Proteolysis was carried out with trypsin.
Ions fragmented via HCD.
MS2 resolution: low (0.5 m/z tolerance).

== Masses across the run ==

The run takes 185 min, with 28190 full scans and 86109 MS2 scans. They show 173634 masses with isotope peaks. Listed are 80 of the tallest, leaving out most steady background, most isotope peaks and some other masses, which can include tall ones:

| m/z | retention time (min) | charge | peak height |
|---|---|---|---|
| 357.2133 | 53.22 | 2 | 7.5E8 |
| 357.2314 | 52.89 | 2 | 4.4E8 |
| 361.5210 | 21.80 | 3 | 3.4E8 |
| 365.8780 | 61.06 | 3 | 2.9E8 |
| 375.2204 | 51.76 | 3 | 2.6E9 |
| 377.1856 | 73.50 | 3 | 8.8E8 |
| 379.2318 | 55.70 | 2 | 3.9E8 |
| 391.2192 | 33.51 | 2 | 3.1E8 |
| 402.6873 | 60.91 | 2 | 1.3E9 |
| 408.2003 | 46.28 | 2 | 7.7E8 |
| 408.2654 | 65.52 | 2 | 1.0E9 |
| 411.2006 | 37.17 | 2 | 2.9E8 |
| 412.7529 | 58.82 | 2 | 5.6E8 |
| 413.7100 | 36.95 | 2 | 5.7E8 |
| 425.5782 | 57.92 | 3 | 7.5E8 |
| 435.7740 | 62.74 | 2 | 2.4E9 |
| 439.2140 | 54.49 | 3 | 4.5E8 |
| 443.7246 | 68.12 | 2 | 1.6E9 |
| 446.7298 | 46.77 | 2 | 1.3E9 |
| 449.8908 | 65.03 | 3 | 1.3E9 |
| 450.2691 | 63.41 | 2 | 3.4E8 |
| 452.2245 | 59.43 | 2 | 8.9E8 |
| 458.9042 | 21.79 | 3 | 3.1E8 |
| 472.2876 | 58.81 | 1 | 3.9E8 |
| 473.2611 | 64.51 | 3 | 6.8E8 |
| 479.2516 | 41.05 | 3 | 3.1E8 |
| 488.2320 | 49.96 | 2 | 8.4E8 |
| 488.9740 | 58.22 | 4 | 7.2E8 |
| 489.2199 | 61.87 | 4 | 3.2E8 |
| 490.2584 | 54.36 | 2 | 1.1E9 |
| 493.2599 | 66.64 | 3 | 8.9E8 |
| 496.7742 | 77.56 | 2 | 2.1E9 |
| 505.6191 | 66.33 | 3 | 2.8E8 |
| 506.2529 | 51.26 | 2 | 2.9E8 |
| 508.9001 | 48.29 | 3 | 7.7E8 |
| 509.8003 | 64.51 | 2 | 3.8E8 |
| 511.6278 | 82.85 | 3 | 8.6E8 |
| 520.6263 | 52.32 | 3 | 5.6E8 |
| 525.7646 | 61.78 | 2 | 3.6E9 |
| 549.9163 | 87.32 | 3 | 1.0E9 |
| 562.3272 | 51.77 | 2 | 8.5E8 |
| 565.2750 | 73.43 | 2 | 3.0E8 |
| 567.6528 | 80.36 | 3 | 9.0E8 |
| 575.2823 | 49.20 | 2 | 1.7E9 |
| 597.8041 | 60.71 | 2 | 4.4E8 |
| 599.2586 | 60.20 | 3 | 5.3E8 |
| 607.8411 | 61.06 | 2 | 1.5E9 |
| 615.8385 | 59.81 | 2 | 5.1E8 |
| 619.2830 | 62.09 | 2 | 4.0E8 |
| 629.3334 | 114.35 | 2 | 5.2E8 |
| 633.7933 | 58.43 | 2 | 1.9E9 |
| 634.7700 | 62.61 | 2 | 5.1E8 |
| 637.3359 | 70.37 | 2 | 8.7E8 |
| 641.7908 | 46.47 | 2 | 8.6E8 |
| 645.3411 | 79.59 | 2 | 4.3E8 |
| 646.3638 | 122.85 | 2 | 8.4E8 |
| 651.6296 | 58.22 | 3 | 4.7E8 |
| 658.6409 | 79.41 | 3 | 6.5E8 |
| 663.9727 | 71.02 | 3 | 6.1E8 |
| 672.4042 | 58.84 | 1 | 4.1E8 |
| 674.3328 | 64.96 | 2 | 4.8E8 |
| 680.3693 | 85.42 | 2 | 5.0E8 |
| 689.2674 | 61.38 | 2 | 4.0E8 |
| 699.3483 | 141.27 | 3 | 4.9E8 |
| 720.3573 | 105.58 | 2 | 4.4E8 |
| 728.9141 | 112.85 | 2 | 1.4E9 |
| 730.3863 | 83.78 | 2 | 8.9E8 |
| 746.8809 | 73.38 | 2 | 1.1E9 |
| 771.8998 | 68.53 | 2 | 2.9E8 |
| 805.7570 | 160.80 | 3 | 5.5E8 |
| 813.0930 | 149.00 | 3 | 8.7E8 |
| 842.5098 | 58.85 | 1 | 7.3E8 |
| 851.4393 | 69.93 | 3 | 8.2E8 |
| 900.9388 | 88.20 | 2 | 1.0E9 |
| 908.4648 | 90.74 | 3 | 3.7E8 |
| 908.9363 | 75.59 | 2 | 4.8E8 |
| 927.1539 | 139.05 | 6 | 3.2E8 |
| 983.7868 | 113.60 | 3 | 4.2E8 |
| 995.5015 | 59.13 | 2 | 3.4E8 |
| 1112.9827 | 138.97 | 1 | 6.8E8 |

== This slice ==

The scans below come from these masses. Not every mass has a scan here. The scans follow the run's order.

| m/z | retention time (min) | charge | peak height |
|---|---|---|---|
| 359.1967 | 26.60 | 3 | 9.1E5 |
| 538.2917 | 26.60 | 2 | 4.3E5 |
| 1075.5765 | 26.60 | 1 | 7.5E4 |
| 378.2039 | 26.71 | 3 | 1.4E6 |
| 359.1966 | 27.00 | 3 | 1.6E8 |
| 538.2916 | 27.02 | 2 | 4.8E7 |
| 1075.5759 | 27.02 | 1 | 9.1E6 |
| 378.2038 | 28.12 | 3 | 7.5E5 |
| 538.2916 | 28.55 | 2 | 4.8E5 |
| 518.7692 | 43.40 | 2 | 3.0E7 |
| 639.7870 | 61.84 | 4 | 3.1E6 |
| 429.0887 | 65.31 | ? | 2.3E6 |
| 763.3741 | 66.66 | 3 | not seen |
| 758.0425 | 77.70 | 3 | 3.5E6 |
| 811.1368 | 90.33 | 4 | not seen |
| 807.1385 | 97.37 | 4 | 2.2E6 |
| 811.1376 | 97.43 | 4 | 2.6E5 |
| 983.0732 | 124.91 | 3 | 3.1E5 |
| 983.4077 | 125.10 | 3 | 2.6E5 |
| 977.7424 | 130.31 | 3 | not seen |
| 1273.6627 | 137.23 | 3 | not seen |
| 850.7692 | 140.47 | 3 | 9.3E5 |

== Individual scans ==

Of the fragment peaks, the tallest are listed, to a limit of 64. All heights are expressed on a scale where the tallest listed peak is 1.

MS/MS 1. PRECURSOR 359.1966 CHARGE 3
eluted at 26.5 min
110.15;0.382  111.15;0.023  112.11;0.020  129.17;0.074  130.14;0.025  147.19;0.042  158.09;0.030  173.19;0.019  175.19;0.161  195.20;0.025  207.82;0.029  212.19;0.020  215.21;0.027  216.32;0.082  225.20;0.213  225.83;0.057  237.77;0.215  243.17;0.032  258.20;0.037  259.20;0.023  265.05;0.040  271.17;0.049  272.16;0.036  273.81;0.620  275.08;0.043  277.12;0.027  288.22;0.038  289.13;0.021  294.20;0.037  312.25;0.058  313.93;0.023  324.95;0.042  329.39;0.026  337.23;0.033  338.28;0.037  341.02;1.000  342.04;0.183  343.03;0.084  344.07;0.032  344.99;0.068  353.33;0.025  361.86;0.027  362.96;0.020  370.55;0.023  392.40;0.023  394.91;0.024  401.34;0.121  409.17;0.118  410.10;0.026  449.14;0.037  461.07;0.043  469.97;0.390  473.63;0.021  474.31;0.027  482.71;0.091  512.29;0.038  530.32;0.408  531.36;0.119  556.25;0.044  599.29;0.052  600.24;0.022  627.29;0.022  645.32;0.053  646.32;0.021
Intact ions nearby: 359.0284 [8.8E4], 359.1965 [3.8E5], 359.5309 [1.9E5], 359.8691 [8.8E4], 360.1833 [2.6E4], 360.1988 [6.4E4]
Best candidate: HHRDELLR
P(correct): 99%
Peaks accounted for: 110.15 (imm H); 175.19 (y1+); 216.32 (b3++); 273.81 (b4++); 275.08 (b2+); 288.22 (y2+); 401.34 (y3+ or y6++); 469.97 (y7++); 530.32 (y4+); 531.36 (y4+ isotope); 645.32 (y5+); 646.32 (y5+ isotope)

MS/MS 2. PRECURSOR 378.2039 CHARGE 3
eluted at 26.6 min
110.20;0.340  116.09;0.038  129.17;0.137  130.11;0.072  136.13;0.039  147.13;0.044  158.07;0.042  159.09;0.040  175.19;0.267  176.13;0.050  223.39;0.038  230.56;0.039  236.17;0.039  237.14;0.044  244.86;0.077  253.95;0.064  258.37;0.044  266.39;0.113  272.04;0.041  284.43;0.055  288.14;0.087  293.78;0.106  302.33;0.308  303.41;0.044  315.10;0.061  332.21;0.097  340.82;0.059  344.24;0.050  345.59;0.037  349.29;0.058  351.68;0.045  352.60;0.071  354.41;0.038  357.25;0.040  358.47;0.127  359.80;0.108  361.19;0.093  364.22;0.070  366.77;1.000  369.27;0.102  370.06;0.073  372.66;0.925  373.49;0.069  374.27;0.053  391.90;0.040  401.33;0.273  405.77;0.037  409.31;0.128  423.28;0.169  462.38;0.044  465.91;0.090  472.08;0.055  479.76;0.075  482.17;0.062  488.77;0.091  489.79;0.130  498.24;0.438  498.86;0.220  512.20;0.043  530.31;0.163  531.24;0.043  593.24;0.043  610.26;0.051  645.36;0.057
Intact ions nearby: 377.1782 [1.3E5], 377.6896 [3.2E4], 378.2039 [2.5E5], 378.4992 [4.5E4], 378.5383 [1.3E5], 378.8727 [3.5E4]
Compared with scan 1, the neutral mass is about 57.02 Da heavier. The peaks in common include that scan's y1+, y2+, y4+ and y5+. Shifted by that mass, divided by the ion's charge: scan 1's b2+ to 332.21, b4++ to 302.33, y7++ to 498.24.
Best candidate: HH(cam)RDELLR
P(correct): 65%
Lower-ranked matches: (cam)-HHRDELLR (5%)
The doubt is over which residue is modified.
Peaks accounted for (first sequence): 110.20 (imm H); 175.19 (y1+); 288.14 (y2+); 302.33 (b4++); 332.21 (b2+); 366.77 (b5++); 401.33 (y3+); 423.28 (b6++); 479.76 (b7++); 498.24 (y7++); 530.31 (y4+); 531.24 (y4+ isotope); 645.36 (y5+)

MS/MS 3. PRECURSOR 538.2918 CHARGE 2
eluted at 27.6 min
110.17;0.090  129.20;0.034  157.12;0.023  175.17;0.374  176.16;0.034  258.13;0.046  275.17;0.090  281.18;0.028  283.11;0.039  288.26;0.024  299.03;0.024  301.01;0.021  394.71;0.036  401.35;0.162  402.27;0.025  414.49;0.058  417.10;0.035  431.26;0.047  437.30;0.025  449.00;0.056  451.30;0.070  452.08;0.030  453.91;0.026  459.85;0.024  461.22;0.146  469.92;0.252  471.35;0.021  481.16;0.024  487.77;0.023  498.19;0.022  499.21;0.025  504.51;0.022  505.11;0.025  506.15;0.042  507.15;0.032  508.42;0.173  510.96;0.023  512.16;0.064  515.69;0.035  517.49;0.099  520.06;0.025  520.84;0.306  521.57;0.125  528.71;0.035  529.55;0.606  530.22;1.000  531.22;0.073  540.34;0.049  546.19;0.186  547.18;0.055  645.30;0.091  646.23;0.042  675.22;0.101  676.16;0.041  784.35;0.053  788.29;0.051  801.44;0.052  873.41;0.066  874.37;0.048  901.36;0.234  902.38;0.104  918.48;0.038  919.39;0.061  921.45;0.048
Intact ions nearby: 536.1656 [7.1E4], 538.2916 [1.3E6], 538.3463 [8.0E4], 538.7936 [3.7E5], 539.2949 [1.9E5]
Same neutral mass as scan 1, in a different charge state. Recurring here: that scan's b2+, y1+, y2+, y4+, y5+ and y7++.
Best candidate: HHRDELLR
P(correct): 99%
Peaks accounted for: 157.12 (y1-H2O+); 175.17 (y1+); 275.17 (b2+); 288.26 (y2+); 401.35 (y3+ or y6++); 431.26 (b3+); 469.92 (y7++); 529.55 (parent-H2O++); 530.22 (y4+); 531.22 (y4+ isotope); 546.19 (b4+); 547.18 (b4+ isotope); 645.30 (y5+); 646.23 (y5+ isotope); 675.22 (b5+); 676.16 (b5+ isotope); 784.35 (y6-NH3+); 788.29 (b6+); 801.44 (y6+); 901.36 (b7+); 902.38 (b7+ isotope); 921.45 (y7-NH3+)

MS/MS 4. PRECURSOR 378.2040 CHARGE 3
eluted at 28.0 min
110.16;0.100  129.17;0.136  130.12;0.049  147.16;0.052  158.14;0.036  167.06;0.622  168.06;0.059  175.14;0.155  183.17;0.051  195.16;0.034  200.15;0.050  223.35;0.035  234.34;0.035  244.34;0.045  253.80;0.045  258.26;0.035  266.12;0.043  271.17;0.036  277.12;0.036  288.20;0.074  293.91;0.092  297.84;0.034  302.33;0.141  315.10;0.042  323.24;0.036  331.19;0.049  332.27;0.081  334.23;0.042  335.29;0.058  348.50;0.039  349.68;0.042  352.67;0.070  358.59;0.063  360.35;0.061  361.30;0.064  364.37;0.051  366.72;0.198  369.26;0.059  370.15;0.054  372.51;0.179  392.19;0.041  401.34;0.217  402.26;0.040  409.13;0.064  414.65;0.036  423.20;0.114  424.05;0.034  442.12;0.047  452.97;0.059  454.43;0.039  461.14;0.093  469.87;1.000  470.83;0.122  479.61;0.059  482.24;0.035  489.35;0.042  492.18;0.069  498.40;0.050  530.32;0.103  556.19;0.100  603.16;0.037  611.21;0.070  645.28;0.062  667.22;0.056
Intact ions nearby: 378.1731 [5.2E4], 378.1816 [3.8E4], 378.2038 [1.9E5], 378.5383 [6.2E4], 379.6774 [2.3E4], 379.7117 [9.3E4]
Best candidate: (cam)-HHRDELLR
P(correct): 40%
Lower-ranked matches: H(cam)HRDELLR (25%); HH(cam)RDELLR (5%)
The doubt is over which residue is modified.
Peaks accounted for (first sequence): 110.16 (imm H); 167.06 (a1+); 175.14 (y1+); 195.16 (b1+); 288.20 (y2+); 302.33 (b4++); 332.27 (b2+); 366.72 (b5++); 372.51 (parent-H2O+++); 401.34 (y3+); 402.26 (y3+ isotope); 423.20 (b6++); 469.87 (y7++); 530.32 (y4+); 645.28 (y5+)

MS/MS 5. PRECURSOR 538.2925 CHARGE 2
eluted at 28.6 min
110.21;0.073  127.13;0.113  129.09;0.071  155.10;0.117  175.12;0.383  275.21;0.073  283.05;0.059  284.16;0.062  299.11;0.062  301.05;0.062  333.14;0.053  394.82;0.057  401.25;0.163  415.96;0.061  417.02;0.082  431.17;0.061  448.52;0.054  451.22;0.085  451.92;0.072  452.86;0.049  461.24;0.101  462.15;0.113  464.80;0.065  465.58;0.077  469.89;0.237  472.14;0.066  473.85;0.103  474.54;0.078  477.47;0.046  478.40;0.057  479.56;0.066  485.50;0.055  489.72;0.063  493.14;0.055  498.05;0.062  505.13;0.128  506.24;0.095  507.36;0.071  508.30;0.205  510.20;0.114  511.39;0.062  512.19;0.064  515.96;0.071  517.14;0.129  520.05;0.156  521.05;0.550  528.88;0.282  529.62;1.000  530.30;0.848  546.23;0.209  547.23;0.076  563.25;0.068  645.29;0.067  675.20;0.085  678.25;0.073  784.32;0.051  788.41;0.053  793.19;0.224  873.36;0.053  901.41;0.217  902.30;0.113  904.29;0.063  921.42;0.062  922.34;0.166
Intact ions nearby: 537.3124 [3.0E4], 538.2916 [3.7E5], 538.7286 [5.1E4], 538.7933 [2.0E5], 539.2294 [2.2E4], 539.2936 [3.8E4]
The same precursor as scan 3. The peaks in common include that scan's b4+, b5+, b6+, b7+, y1+, y4+, y5+ and y7++.
Best candidate: HHRDELLR
P(correct): 99%
Peaks accounted for: 175.12 (y1+); 275.21 (b2+); 401.25 (y3+); 431.17 (b3+); 451.22 (b7++); 469.89 (y7++); 512.19 (y4-H2O+); 529.62 (parent-H2O++); 530.30 (y4+); 546.23 (b4+); 547.23 (b4+ isotope); 645.29 (y5+); 675.20 (b5+); 784.32 (y6-NH3+); 788.41 (b6+); 901.41 (b7+); 902.30 (b7+ isotope); 921.42 (y7-NH3+)

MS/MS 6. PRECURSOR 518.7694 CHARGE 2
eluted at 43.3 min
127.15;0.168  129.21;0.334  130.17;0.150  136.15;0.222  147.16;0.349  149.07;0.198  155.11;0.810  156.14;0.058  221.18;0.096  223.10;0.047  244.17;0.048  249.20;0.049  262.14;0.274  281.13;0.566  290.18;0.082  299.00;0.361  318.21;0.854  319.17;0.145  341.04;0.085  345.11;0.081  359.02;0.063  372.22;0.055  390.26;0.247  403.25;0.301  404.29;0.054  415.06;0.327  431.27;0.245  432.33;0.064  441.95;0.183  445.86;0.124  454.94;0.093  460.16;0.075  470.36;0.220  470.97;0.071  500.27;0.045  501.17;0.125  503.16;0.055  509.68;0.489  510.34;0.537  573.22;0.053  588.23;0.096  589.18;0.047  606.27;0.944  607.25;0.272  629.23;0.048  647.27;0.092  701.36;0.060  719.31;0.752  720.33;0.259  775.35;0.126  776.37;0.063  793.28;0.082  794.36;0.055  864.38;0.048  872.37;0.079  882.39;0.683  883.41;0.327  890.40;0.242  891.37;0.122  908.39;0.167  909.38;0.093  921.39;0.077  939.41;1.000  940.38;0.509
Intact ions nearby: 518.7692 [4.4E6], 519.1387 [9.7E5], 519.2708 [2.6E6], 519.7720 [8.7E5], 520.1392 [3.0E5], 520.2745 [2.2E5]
Best candidate: PGYLSEKDK
P(correct): 99%
Peaks accounted for: 127.15 (a2+); 136.15 (imm Y); 147.16 (y1+); 155.11 (b2+); 244.17 (y2-H2O+); 262.14 (y2+); 290.18 (a3+); 318.21 (b3+); 372.22 (y3-H2O+); 390.26 (y3+); 431.27 (b4+); 432.33 (b4+ isotope); 441.95 (y7++); 445.86 (b8++); 470.36 (y8++); 500.27 (b5-H2O+); 509.68 (parent-H2O++); 606.27 (y5+); 607.25 (y5+ isotope); 629.23 (b6-H2O+); 647.27 (b6+); 701.36 (y6-H2O+); 719.31 (y6+); 720.33 (y6+ isotope); 775.35 (b7+); 776.37 (b7+ isotope); 864.38 (y7-H2O+); 872.37 (b8-H2O+); 882.39 (y7+); 883.41 (y7+ isotope); 890.40 (b8+); 891.37 (b8+ isotope); 921.39 (y8-H2O+); 939.41 (y8+); 940.38 (y8+ isotope)

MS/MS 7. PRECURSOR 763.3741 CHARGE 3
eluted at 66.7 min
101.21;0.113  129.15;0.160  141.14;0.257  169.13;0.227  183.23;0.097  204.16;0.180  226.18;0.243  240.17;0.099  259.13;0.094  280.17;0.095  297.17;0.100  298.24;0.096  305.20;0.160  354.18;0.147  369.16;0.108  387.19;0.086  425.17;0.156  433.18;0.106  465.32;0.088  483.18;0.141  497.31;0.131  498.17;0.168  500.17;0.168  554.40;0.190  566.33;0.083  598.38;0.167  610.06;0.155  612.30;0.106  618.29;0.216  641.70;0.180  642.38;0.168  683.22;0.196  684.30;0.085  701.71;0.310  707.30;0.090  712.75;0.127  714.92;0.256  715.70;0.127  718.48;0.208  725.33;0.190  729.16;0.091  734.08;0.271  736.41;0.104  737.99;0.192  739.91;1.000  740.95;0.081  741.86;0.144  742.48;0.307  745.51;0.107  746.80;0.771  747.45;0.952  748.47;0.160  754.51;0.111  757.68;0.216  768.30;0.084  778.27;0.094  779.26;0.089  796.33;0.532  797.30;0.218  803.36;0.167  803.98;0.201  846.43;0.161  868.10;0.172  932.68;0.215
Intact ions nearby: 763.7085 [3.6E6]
Best candidate: APQQEELPLSSDM(ox)VEK(cam)QTGK
P(correct): 90%
Peaks accounted for: 129.15 (y1-H2O+); 141.14 (a2+); 169.13 (b2+); 204.16 (y2+); 280.17 (b3-NH3+); 297.17 (b3+); 305.20 (y3+); 425.17 (b4+); 433.18 (y4+); 554.40 (b5+); 598.38 (y10++); 618.29 (y5+); 683.22 (b6+); 684.30 (b6+ isotope); 739.91 (y19+++); 746.80 (y13++); 747.45 (y6+); 748.47 (y6+ isotope); 757.68 (parent-H2O+++); 796.33 (b7+); 797.30 (b7+ isotope); 803.36 (y14++); 846.43 (y7+); 868.10 (y15++); 932.68 (y16++)

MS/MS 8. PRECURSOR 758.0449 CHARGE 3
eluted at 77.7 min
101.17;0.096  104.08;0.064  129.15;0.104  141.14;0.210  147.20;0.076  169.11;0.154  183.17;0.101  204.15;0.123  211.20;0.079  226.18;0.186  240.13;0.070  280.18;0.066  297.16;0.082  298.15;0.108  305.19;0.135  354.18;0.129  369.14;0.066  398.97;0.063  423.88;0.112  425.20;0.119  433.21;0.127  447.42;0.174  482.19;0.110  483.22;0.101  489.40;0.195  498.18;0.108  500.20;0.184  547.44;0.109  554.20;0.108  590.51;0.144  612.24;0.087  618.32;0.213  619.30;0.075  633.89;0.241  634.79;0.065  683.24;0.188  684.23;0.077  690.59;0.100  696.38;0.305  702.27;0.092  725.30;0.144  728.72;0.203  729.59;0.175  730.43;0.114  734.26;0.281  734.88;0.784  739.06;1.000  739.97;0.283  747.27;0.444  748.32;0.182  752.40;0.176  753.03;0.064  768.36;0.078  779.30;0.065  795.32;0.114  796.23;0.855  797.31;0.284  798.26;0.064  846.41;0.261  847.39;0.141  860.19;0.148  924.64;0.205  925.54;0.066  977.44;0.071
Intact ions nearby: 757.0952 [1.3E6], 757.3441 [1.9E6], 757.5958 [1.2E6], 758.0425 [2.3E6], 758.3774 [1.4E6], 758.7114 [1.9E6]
Against scan 7, this peptide measures about 15.99 Da lighter. The peaks in common include scan 7's b6+, b7+, y2+, y3+, y4+, y5+, y6+ and y7+. Moved by the same mass, divided by the ion's charge: that scan's y13++ to 739.06, y14++ to 795.32, y15++ to 860.19, y16++ to 924.64.
Best candidate: APQQEELPLSSDMVEK(cam)QTGK
P(correct): 90%
Peaks accounted for: 104.08 (imm M); 141.14 (a2+); 147.20 (y1+); 169.11 (b2+); 204.15 (y2+); 280.18 (b3-NH3+); 297.16 (b3+); 305.19 (y3+); 423.88 (y7++); 425.20 (b4+); 433.21 (y4+); 489.40 (y8++); 547.44 (b10++); 554.20 (b5+); 618.32 (y5+); 619.30 (y5+ isotope); 633.89 (y11++); 683.24 (b6+); 684.23 (b6+ isotope); 690.59 (y12++); 702.27 (y18+++); 739.06 (y13++); 747.27 (y6+); 748.32 (y6+ isotope); 768.36 (a7+); 779.30 (b7-NH3+); 795.32 (y14++); 796.23 (b7+); 797.31 (b7+ isotope); 846.41 (y7+); 847.39 (y7+ isotope); 860.19 (y15++); 924.64 (y16++); 977.44 (y8+)

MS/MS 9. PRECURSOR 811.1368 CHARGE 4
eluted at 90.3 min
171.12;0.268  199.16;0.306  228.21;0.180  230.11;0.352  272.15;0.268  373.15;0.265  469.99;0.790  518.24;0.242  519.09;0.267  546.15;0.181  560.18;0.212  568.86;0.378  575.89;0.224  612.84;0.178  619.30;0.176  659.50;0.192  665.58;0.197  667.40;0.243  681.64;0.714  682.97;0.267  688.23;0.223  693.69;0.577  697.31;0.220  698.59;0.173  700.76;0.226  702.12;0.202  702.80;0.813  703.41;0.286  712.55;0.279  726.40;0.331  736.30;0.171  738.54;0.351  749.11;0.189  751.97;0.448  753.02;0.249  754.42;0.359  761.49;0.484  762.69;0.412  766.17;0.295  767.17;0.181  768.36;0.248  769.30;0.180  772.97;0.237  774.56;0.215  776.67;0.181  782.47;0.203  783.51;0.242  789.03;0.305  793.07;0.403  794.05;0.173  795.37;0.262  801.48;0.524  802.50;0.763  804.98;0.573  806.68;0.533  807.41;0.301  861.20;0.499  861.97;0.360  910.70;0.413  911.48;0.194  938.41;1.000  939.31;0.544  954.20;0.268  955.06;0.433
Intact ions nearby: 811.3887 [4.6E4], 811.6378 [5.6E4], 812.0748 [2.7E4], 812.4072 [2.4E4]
Best candidate: PDQSRPTGVPTPTSVLSC(cam)PSYEEVM(ox)HTPR
P(correct): 90%
Peaks accounted for: 272.15 (y2+); 373.15 (y3+); 469.99 (b9++); 518.24 (b10++); 782.47 (b7+); 804.98 (y13++); 806.68 (parent-H2O++++); 861.20 (b17++ or y14++); 938.41 (b9+); 939.31 (b9+ isotope)

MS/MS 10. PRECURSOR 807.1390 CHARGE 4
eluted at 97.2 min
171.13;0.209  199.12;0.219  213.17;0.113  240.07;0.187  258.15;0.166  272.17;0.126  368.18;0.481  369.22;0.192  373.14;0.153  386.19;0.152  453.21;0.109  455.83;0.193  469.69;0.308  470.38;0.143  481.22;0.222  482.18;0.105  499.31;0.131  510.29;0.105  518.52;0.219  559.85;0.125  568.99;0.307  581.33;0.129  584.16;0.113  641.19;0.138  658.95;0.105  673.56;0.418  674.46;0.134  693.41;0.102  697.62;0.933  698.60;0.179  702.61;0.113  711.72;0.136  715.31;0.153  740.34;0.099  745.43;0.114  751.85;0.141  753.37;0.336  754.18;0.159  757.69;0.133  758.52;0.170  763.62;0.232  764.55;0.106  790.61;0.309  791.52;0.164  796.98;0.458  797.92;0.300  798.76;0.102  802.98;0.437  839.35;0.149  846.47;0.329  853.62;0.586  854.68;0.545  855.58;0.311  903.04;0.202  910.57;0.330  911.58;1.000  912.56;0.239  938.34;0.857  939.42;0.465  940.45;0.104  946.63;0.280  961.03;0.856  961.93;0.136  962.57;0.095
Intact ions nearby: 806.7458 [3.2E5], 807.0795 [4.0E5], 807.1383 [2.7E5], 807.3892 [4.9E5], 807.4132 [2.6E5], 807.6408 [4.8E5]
Compared with scan 9, the neutral mass is about 15.99 Da lighter. Recurring here: scan 9's b9+, b9++, b10++, y2+ and y3+.
Best candidate: PDQSRPTGVPTPTSVLSC(cam)PSYEEVMHTPR
P(correct): 99%
Peaks accounted for: 213.17 (b2+); 272.17 (y2+); 373.14 (y3+); 469.69 (b9++); 510.29 (y4+); 518.52 (b10++); 568.99 (b11++); 581.33 (y9++); 584.16 (b5+); 641.19 (y5+); 673.56 (y11++); 697.62 (y18+++); 711.72 (b14++); 740.34 (y6+); 753.37 (y12++); 763.62 (y20+++); 802.98 (parent-H2O++++); 839.35 (b8+); 853.62 (y14++); 903.04 (y15++); 938.34 (b9+); 939.42 (b9+ isotope); 946.63 (y16++)

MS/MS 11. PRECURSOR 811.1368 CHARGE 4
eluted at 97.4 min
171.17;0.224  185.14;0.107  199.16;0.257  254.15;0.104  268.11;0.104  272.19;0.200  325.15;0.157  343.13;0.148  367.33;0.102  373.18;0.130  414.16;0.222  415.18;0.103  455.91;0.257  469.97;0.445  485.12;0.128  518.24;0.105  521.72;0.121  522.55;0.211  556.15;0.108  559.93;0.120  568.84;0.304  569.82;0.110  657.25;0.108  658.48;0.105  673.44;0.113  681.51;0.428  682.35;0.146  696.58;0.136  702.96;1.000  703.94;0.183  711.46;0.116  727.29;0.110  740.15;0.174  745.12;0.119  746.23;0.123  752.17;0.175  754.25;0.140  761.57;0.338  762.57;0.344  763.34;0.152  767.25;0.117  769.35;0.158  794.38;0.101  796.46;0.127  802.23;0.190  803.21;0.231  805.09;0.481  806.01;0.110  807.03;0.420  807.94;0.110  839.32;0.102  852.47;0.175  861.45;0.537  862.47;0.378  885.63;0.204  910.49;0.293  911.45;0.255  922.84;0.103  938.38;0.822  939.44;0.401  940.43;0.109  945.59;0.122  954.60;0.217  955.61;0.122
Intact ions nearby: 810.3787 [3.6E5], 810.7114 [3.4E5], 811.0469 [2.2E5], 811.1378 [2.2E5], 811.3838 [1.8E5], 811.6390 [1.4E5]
Same precursor as scan 9, but 7 min later. Recurring here: that scan's b9+, b9++, y2+, y3+ and y13++.
Best candidate: PDQSRPTGVPTPTSVLSC(cam)PSYEEVM(ox)HTPR
P(correct): 99%
Peaks accounted for: 185.14 (a2+); 272.19 (y2+); 373.18 (y3+); 469.97 (b9++); 568.84 (b11++); 657.25 (y5+); 681.51 (b6+); 682.35 (b6+ isotope); 711.46 (b14++); 805.09 (y13++); 807.03 (parent-H2O++++); 839.32 (b8+); 861.45 (y14++ or b17++); 885.63 (y7+); 938.38 (b9+); 939.44 (b9+ isotope); 954.60 (y16++)

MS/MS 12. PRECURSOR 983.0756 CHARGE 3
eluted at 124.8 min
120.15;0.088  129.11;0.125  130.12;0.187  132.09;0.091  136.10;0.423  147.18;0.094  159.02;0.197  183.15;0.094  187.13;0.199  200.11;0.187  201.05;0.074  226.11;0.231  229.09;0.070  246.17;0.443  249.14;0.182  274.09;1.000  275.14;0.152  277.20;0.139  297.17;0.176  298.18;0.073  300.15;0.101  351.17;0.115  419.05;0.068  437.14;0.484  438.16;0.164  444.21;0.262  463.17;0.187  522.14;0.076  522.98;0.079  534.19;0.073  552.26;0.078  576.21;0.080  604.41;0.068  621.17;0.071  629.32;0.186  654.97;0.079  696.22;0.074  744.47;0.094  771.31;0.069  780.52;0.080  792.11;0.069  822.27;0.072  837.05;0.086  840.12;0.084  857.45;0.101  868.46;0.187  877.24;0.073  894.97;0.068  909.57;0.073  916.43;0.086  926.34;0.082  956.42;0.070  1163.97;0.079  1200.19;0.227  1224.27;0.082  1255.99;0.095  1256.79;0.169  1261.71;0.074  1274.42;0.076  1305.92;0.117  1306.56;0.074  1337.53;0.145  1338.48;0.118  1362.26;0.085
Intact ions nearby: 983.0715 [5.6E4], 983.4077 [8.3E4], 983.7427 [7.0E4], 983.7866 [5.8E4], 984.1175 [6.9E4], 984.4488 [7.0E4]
Best candidate: SWYIADIFTDESEDDRDSC(cam)M(ox)GSGFK
P(correct): 90%
Peaks accounted for: 120.15 (imm F); 129.11 (y1-H2O+); 130.12 (y1-NH3+); 136.10 (imm Y); 147.18 (y1+); 159.02 (imm W); 246.17 (a2+); 274.09 (b2+); 277.20 (y2-NH3+); 351.17 (y3+); 419.05 (b3-H2O+); 437.14 (b3+); 621.17 (b5+); 696.22 (y12++); 837.05 (b14++); 868.46 (y15++); 926.34 (y16++); 1163.97 (y20++); 1255.99 (y22++ or b21++); 1337.53 (y23++)

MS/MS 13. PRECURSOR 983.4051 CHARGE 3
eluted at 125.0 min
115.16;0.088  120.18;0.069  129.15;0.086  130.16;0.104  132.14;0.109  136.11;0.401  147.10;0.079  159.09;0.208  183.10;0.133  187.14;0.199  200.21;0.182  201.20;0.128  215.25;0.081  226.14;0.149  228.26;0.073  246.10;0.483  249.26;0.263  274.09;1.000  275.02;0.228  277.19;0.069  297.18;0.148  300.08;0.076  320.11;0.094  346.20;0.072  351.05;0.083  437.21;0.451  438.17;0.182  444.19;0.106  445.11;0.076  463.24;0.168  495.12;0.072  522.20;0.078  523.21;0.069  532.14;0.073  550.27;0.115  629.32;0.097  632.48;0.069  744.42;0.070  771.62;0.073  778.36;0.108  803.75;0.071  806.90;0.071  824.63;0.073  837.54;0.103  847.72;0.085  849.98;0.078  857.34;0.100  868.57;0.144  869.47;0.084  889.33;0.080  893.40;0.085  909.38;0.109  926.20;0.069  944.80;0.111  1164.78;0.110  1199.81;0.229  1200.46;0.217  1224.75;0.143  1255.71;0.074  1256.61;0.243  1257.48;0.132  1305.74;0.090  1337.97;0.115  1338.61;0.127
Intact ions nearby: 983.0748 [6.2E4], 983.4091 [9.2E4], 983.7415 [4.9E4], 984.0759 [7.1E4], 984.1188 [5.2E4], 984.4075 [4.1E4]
Best candidate: SWYIADIFTDESEDDRDSC(cam)M(ox)GSGFK isolated at M+1
P(correct): 90%
Peaks accounted for: 120.18 (imm F); 129.15 (y1-H2O+); 130.16 (y1-NH3+); 136.11 (imm Y); 147.10 (y1+); 159.09 (imm W); 246.10 (a2+); 274.09 (b2+); 277.19 (y2-NH3+); 351.05 (y3+); 437.21 (b3+); 495.12 (y5+); 522.20 (a4+); 532.14 (b4-H2O+); 550.27 (b4+); 803.75 (y14++); 868.57 (y15++); 889.33 (y8+); 926.20 (y16++); 1199.81 (y21++); 1255.71 (b21++); 1337.97 (y23++)

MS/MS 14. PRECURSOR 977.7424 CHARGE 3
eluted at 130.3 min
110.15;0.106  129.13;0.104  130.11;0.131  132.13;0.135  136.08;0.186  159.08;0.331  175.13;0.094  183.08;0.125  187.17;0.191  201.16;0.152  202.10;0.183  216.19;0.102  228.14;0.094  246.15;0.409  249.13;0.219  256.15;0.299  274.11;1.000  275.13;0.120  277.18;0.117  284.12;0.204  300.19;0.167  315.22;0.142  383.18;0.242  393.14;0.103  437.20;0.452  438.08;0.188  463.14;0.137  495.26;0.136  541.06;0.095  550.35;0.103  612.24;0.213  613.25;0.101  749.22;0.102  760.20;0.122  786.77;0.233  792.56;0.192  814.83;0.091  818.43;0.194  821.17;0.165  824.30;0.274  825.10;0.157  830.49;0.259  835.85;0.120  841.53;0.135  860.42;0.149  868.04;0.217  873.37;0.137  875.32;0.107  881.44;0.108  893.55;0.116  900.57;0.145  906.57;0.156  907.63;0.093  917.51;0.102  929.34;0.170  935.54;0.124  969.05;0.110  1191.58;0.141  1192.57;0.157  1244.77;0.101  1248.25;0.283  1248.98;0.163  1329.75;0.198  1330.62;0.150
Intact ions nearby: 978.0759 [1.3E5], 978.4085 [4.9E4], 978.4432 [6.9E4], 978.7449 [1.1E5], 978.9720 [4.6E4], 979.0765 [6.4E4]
Compared with scan 12, this peptide measures about 16.00 Da lighter. Recurring here: that scan's b2+ and b3+. Moved by the same mass, divided by the ion's charge: that scan's y15++ to 860.42, y23++ to 1329.75.
Best candidate: SWYIADIFTDESEDDRDSC(cam)MGSGFK
P(correct): 90%
Peaks accounted for: 129.13 (y1-H2O+); 130.11 (y1-NH3+); 136.08 (imm Y); 159.08 (imm W); 246.15 (a2+); 256.15 (b2-H2O+); 274.11 (b2+); 277.18 (y2-NH3+); 437.20 (b3+); 495.26 (y5+); 550.35 (b4+); 860.42 (y15++); 873.37 (y8+); 1191.58 (y21++); 1248.25 (y22++); 1329.75 (y23++)

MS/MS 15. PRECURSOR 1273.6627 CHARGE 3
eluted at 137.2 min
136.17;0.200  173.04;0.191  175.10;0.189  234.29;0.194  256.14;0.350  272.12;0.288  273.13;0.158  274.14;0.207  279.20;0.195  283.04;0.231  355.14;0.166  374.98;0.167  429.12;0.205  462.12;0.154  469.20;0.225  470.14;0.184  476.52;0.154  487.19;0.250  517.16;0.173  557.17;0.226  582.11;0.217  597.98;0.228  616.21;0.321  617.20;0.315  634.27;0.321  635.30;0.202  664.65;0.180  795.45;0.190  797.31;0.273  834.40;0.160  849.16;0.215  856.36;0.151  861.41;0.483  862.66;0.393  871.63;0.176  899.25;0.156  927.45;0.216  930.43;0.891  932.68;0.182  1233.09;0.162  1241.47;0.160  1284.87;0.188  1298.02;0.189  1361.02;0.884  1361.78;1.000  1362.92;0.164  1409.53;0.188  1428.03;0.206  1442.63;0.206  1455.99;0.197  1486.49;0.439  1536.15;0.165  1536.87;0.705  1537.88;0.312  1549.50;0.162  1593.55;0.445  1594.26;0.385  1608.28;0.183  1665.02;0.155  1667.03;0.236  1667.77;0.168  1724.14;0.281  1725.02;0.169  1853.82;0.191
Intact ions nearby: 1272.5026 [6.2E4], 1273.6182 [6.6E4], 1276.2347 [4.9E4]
Best candidate: TATVNFITSYPGSSYIFVQ(deam)ESPTPQIKPEYLALR
P(correct): 30%
Lower-ranked matches: TATVNFITSYPGSSYIFVQESPTPQIKPEYLALR isolated at M+1 (30%); TATVNFITSYPGSSYIFVQESPTPQ(deam)IKPEYLALR (20%)
Peaks accounted for (first sequence): 136.17 (imm Y); 173.04 (b2+); 175.10 (y1+); 256.14 (b3-H2O+); 274.14 (b3+); 355.14 (b4-H2O+); 469.20 (b5-H2O+); 487.19 (b5+); 616.21 (b6-H2O+ or y10++); 634.27 (b6+); 664.65 (y11++); 795.45 (b15++); 861.41 (y7+); 871.63 (y15++); 1361.02 (y24++); 1409.53 (b14-NH3+); 1442.63 (y25++); 1486.49 (y26++); 1536.87 (y27++); 1593.55 (y28++); 1667.03 (y29++); 1724.14 (y30++)

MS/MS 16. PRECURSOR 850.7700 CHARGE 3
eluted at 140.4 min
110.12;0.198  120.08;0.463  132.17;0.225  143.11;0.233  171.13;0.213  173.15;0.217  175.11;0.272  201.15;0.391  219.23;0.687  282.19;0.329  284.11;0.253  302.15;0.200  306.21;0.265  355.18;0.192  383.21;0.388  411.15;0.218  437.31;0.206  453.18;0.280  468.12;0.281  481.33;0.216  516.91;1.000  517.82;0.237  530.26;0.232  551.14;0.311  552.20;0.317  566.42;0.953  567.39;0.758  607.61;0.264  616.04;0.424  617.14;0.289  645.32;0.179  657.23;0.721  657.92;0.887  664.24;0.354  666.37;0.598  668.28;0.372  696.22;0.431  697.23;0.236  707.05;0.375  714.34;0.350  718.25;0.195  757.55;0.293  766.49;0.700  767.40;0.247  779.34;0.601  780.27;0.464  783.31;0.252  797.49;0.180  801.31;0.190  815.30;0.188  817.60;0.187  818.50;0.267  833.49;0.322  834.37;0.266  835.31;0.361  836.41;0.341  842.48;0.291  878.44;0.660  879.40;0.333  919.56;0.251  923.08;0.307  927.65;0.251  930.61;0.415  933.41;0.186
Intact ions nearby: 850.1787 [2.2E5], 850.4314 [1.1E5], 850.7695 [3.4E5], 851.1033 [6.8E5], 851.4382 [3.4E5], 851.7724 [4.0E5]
Best candidate: VDALHC(cam)PPAAVVTVTPSPEGVFSSL
P(correct): 99%
Peaks accounted for: 110.12 (imm H); 120.08 (imm F); 132.17 (y1+); 219.23 (y2+); 306.21 (y3+); 453.18 (y4+); 481.33 (b9++); 516.91 (b10++); 552.20 (y5+); 566.42 (b11++); 616.04 (b12++); 666.37 (b13++); 696.22 (b6+); 697.23 (b6+ isotope); 757.55 (b15-H2O++); 766.49 (b15++); 815.30 (b16++); 835.31 (y8+); 933.41 (a9+)

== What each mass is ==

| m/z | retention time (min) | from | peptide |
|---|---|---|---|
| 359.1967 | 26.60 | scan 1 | HHRDELLR |
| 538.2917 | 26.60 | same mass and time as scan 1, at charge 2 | HHRDELLR |
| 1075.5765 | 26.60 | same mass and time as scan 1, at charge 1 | HHRDELLR |
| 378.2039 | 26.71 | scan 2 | HH(cam)RDELLR (uncertain) |
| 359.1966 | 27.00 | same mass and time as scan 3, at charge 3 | HHRDELLR |
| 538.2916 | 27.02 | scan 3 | HHRDELLR |
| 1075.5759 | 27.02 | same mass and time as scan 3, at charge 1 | HHRDELLR |
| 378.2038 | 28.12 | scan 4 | (cam)-HHRDELLR (only a guess) |
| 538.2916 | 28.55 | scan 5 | HHRDELLR |
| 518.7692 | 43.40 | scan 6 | PGYLSEKDK |
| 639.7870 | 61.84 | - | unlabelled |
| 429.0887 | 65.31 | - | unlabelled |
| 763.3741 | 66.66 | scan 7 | APQQEELPLSSDM(ox)VEK(cam)QTGK |
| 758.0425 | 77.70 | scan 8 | APQQEELPLSSDMVEK(cam)QTGK |
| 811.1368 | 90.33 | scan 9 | PDQSRPTGVPTPTSVLSC(cam)PSYEEVM(ox)HTPR |
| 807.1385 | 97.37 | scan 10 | PDQSRPTGVPTPTSVLSC(cam)PSYEEVMHTPR |
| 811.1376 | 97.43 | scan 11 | PDQSRPTGVPTPTSVLSC(cam)PSYEEVM(ox)HTPR |
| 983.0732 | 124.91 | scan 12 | SWYIADIFTDESEDDRDSC(cam)M(ox)GSGFK |
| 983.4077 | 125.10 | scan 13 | SWYIADIFTDESEDDRDSC(cam)M(ox)GSGFK isolated at M+1 |
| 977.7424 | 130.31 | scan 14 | SWYIADIFTDESEDDRDSC(cam)MGSGFK |
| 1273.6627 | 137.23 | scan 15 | TATVNFITSYPGSSYIFVQ(deam)ESPTPQIKPEYLALR (only a guess) |
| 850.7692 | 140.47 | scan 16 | VDALHC(cam)PPAAVVTVTPSPEGVFSSL |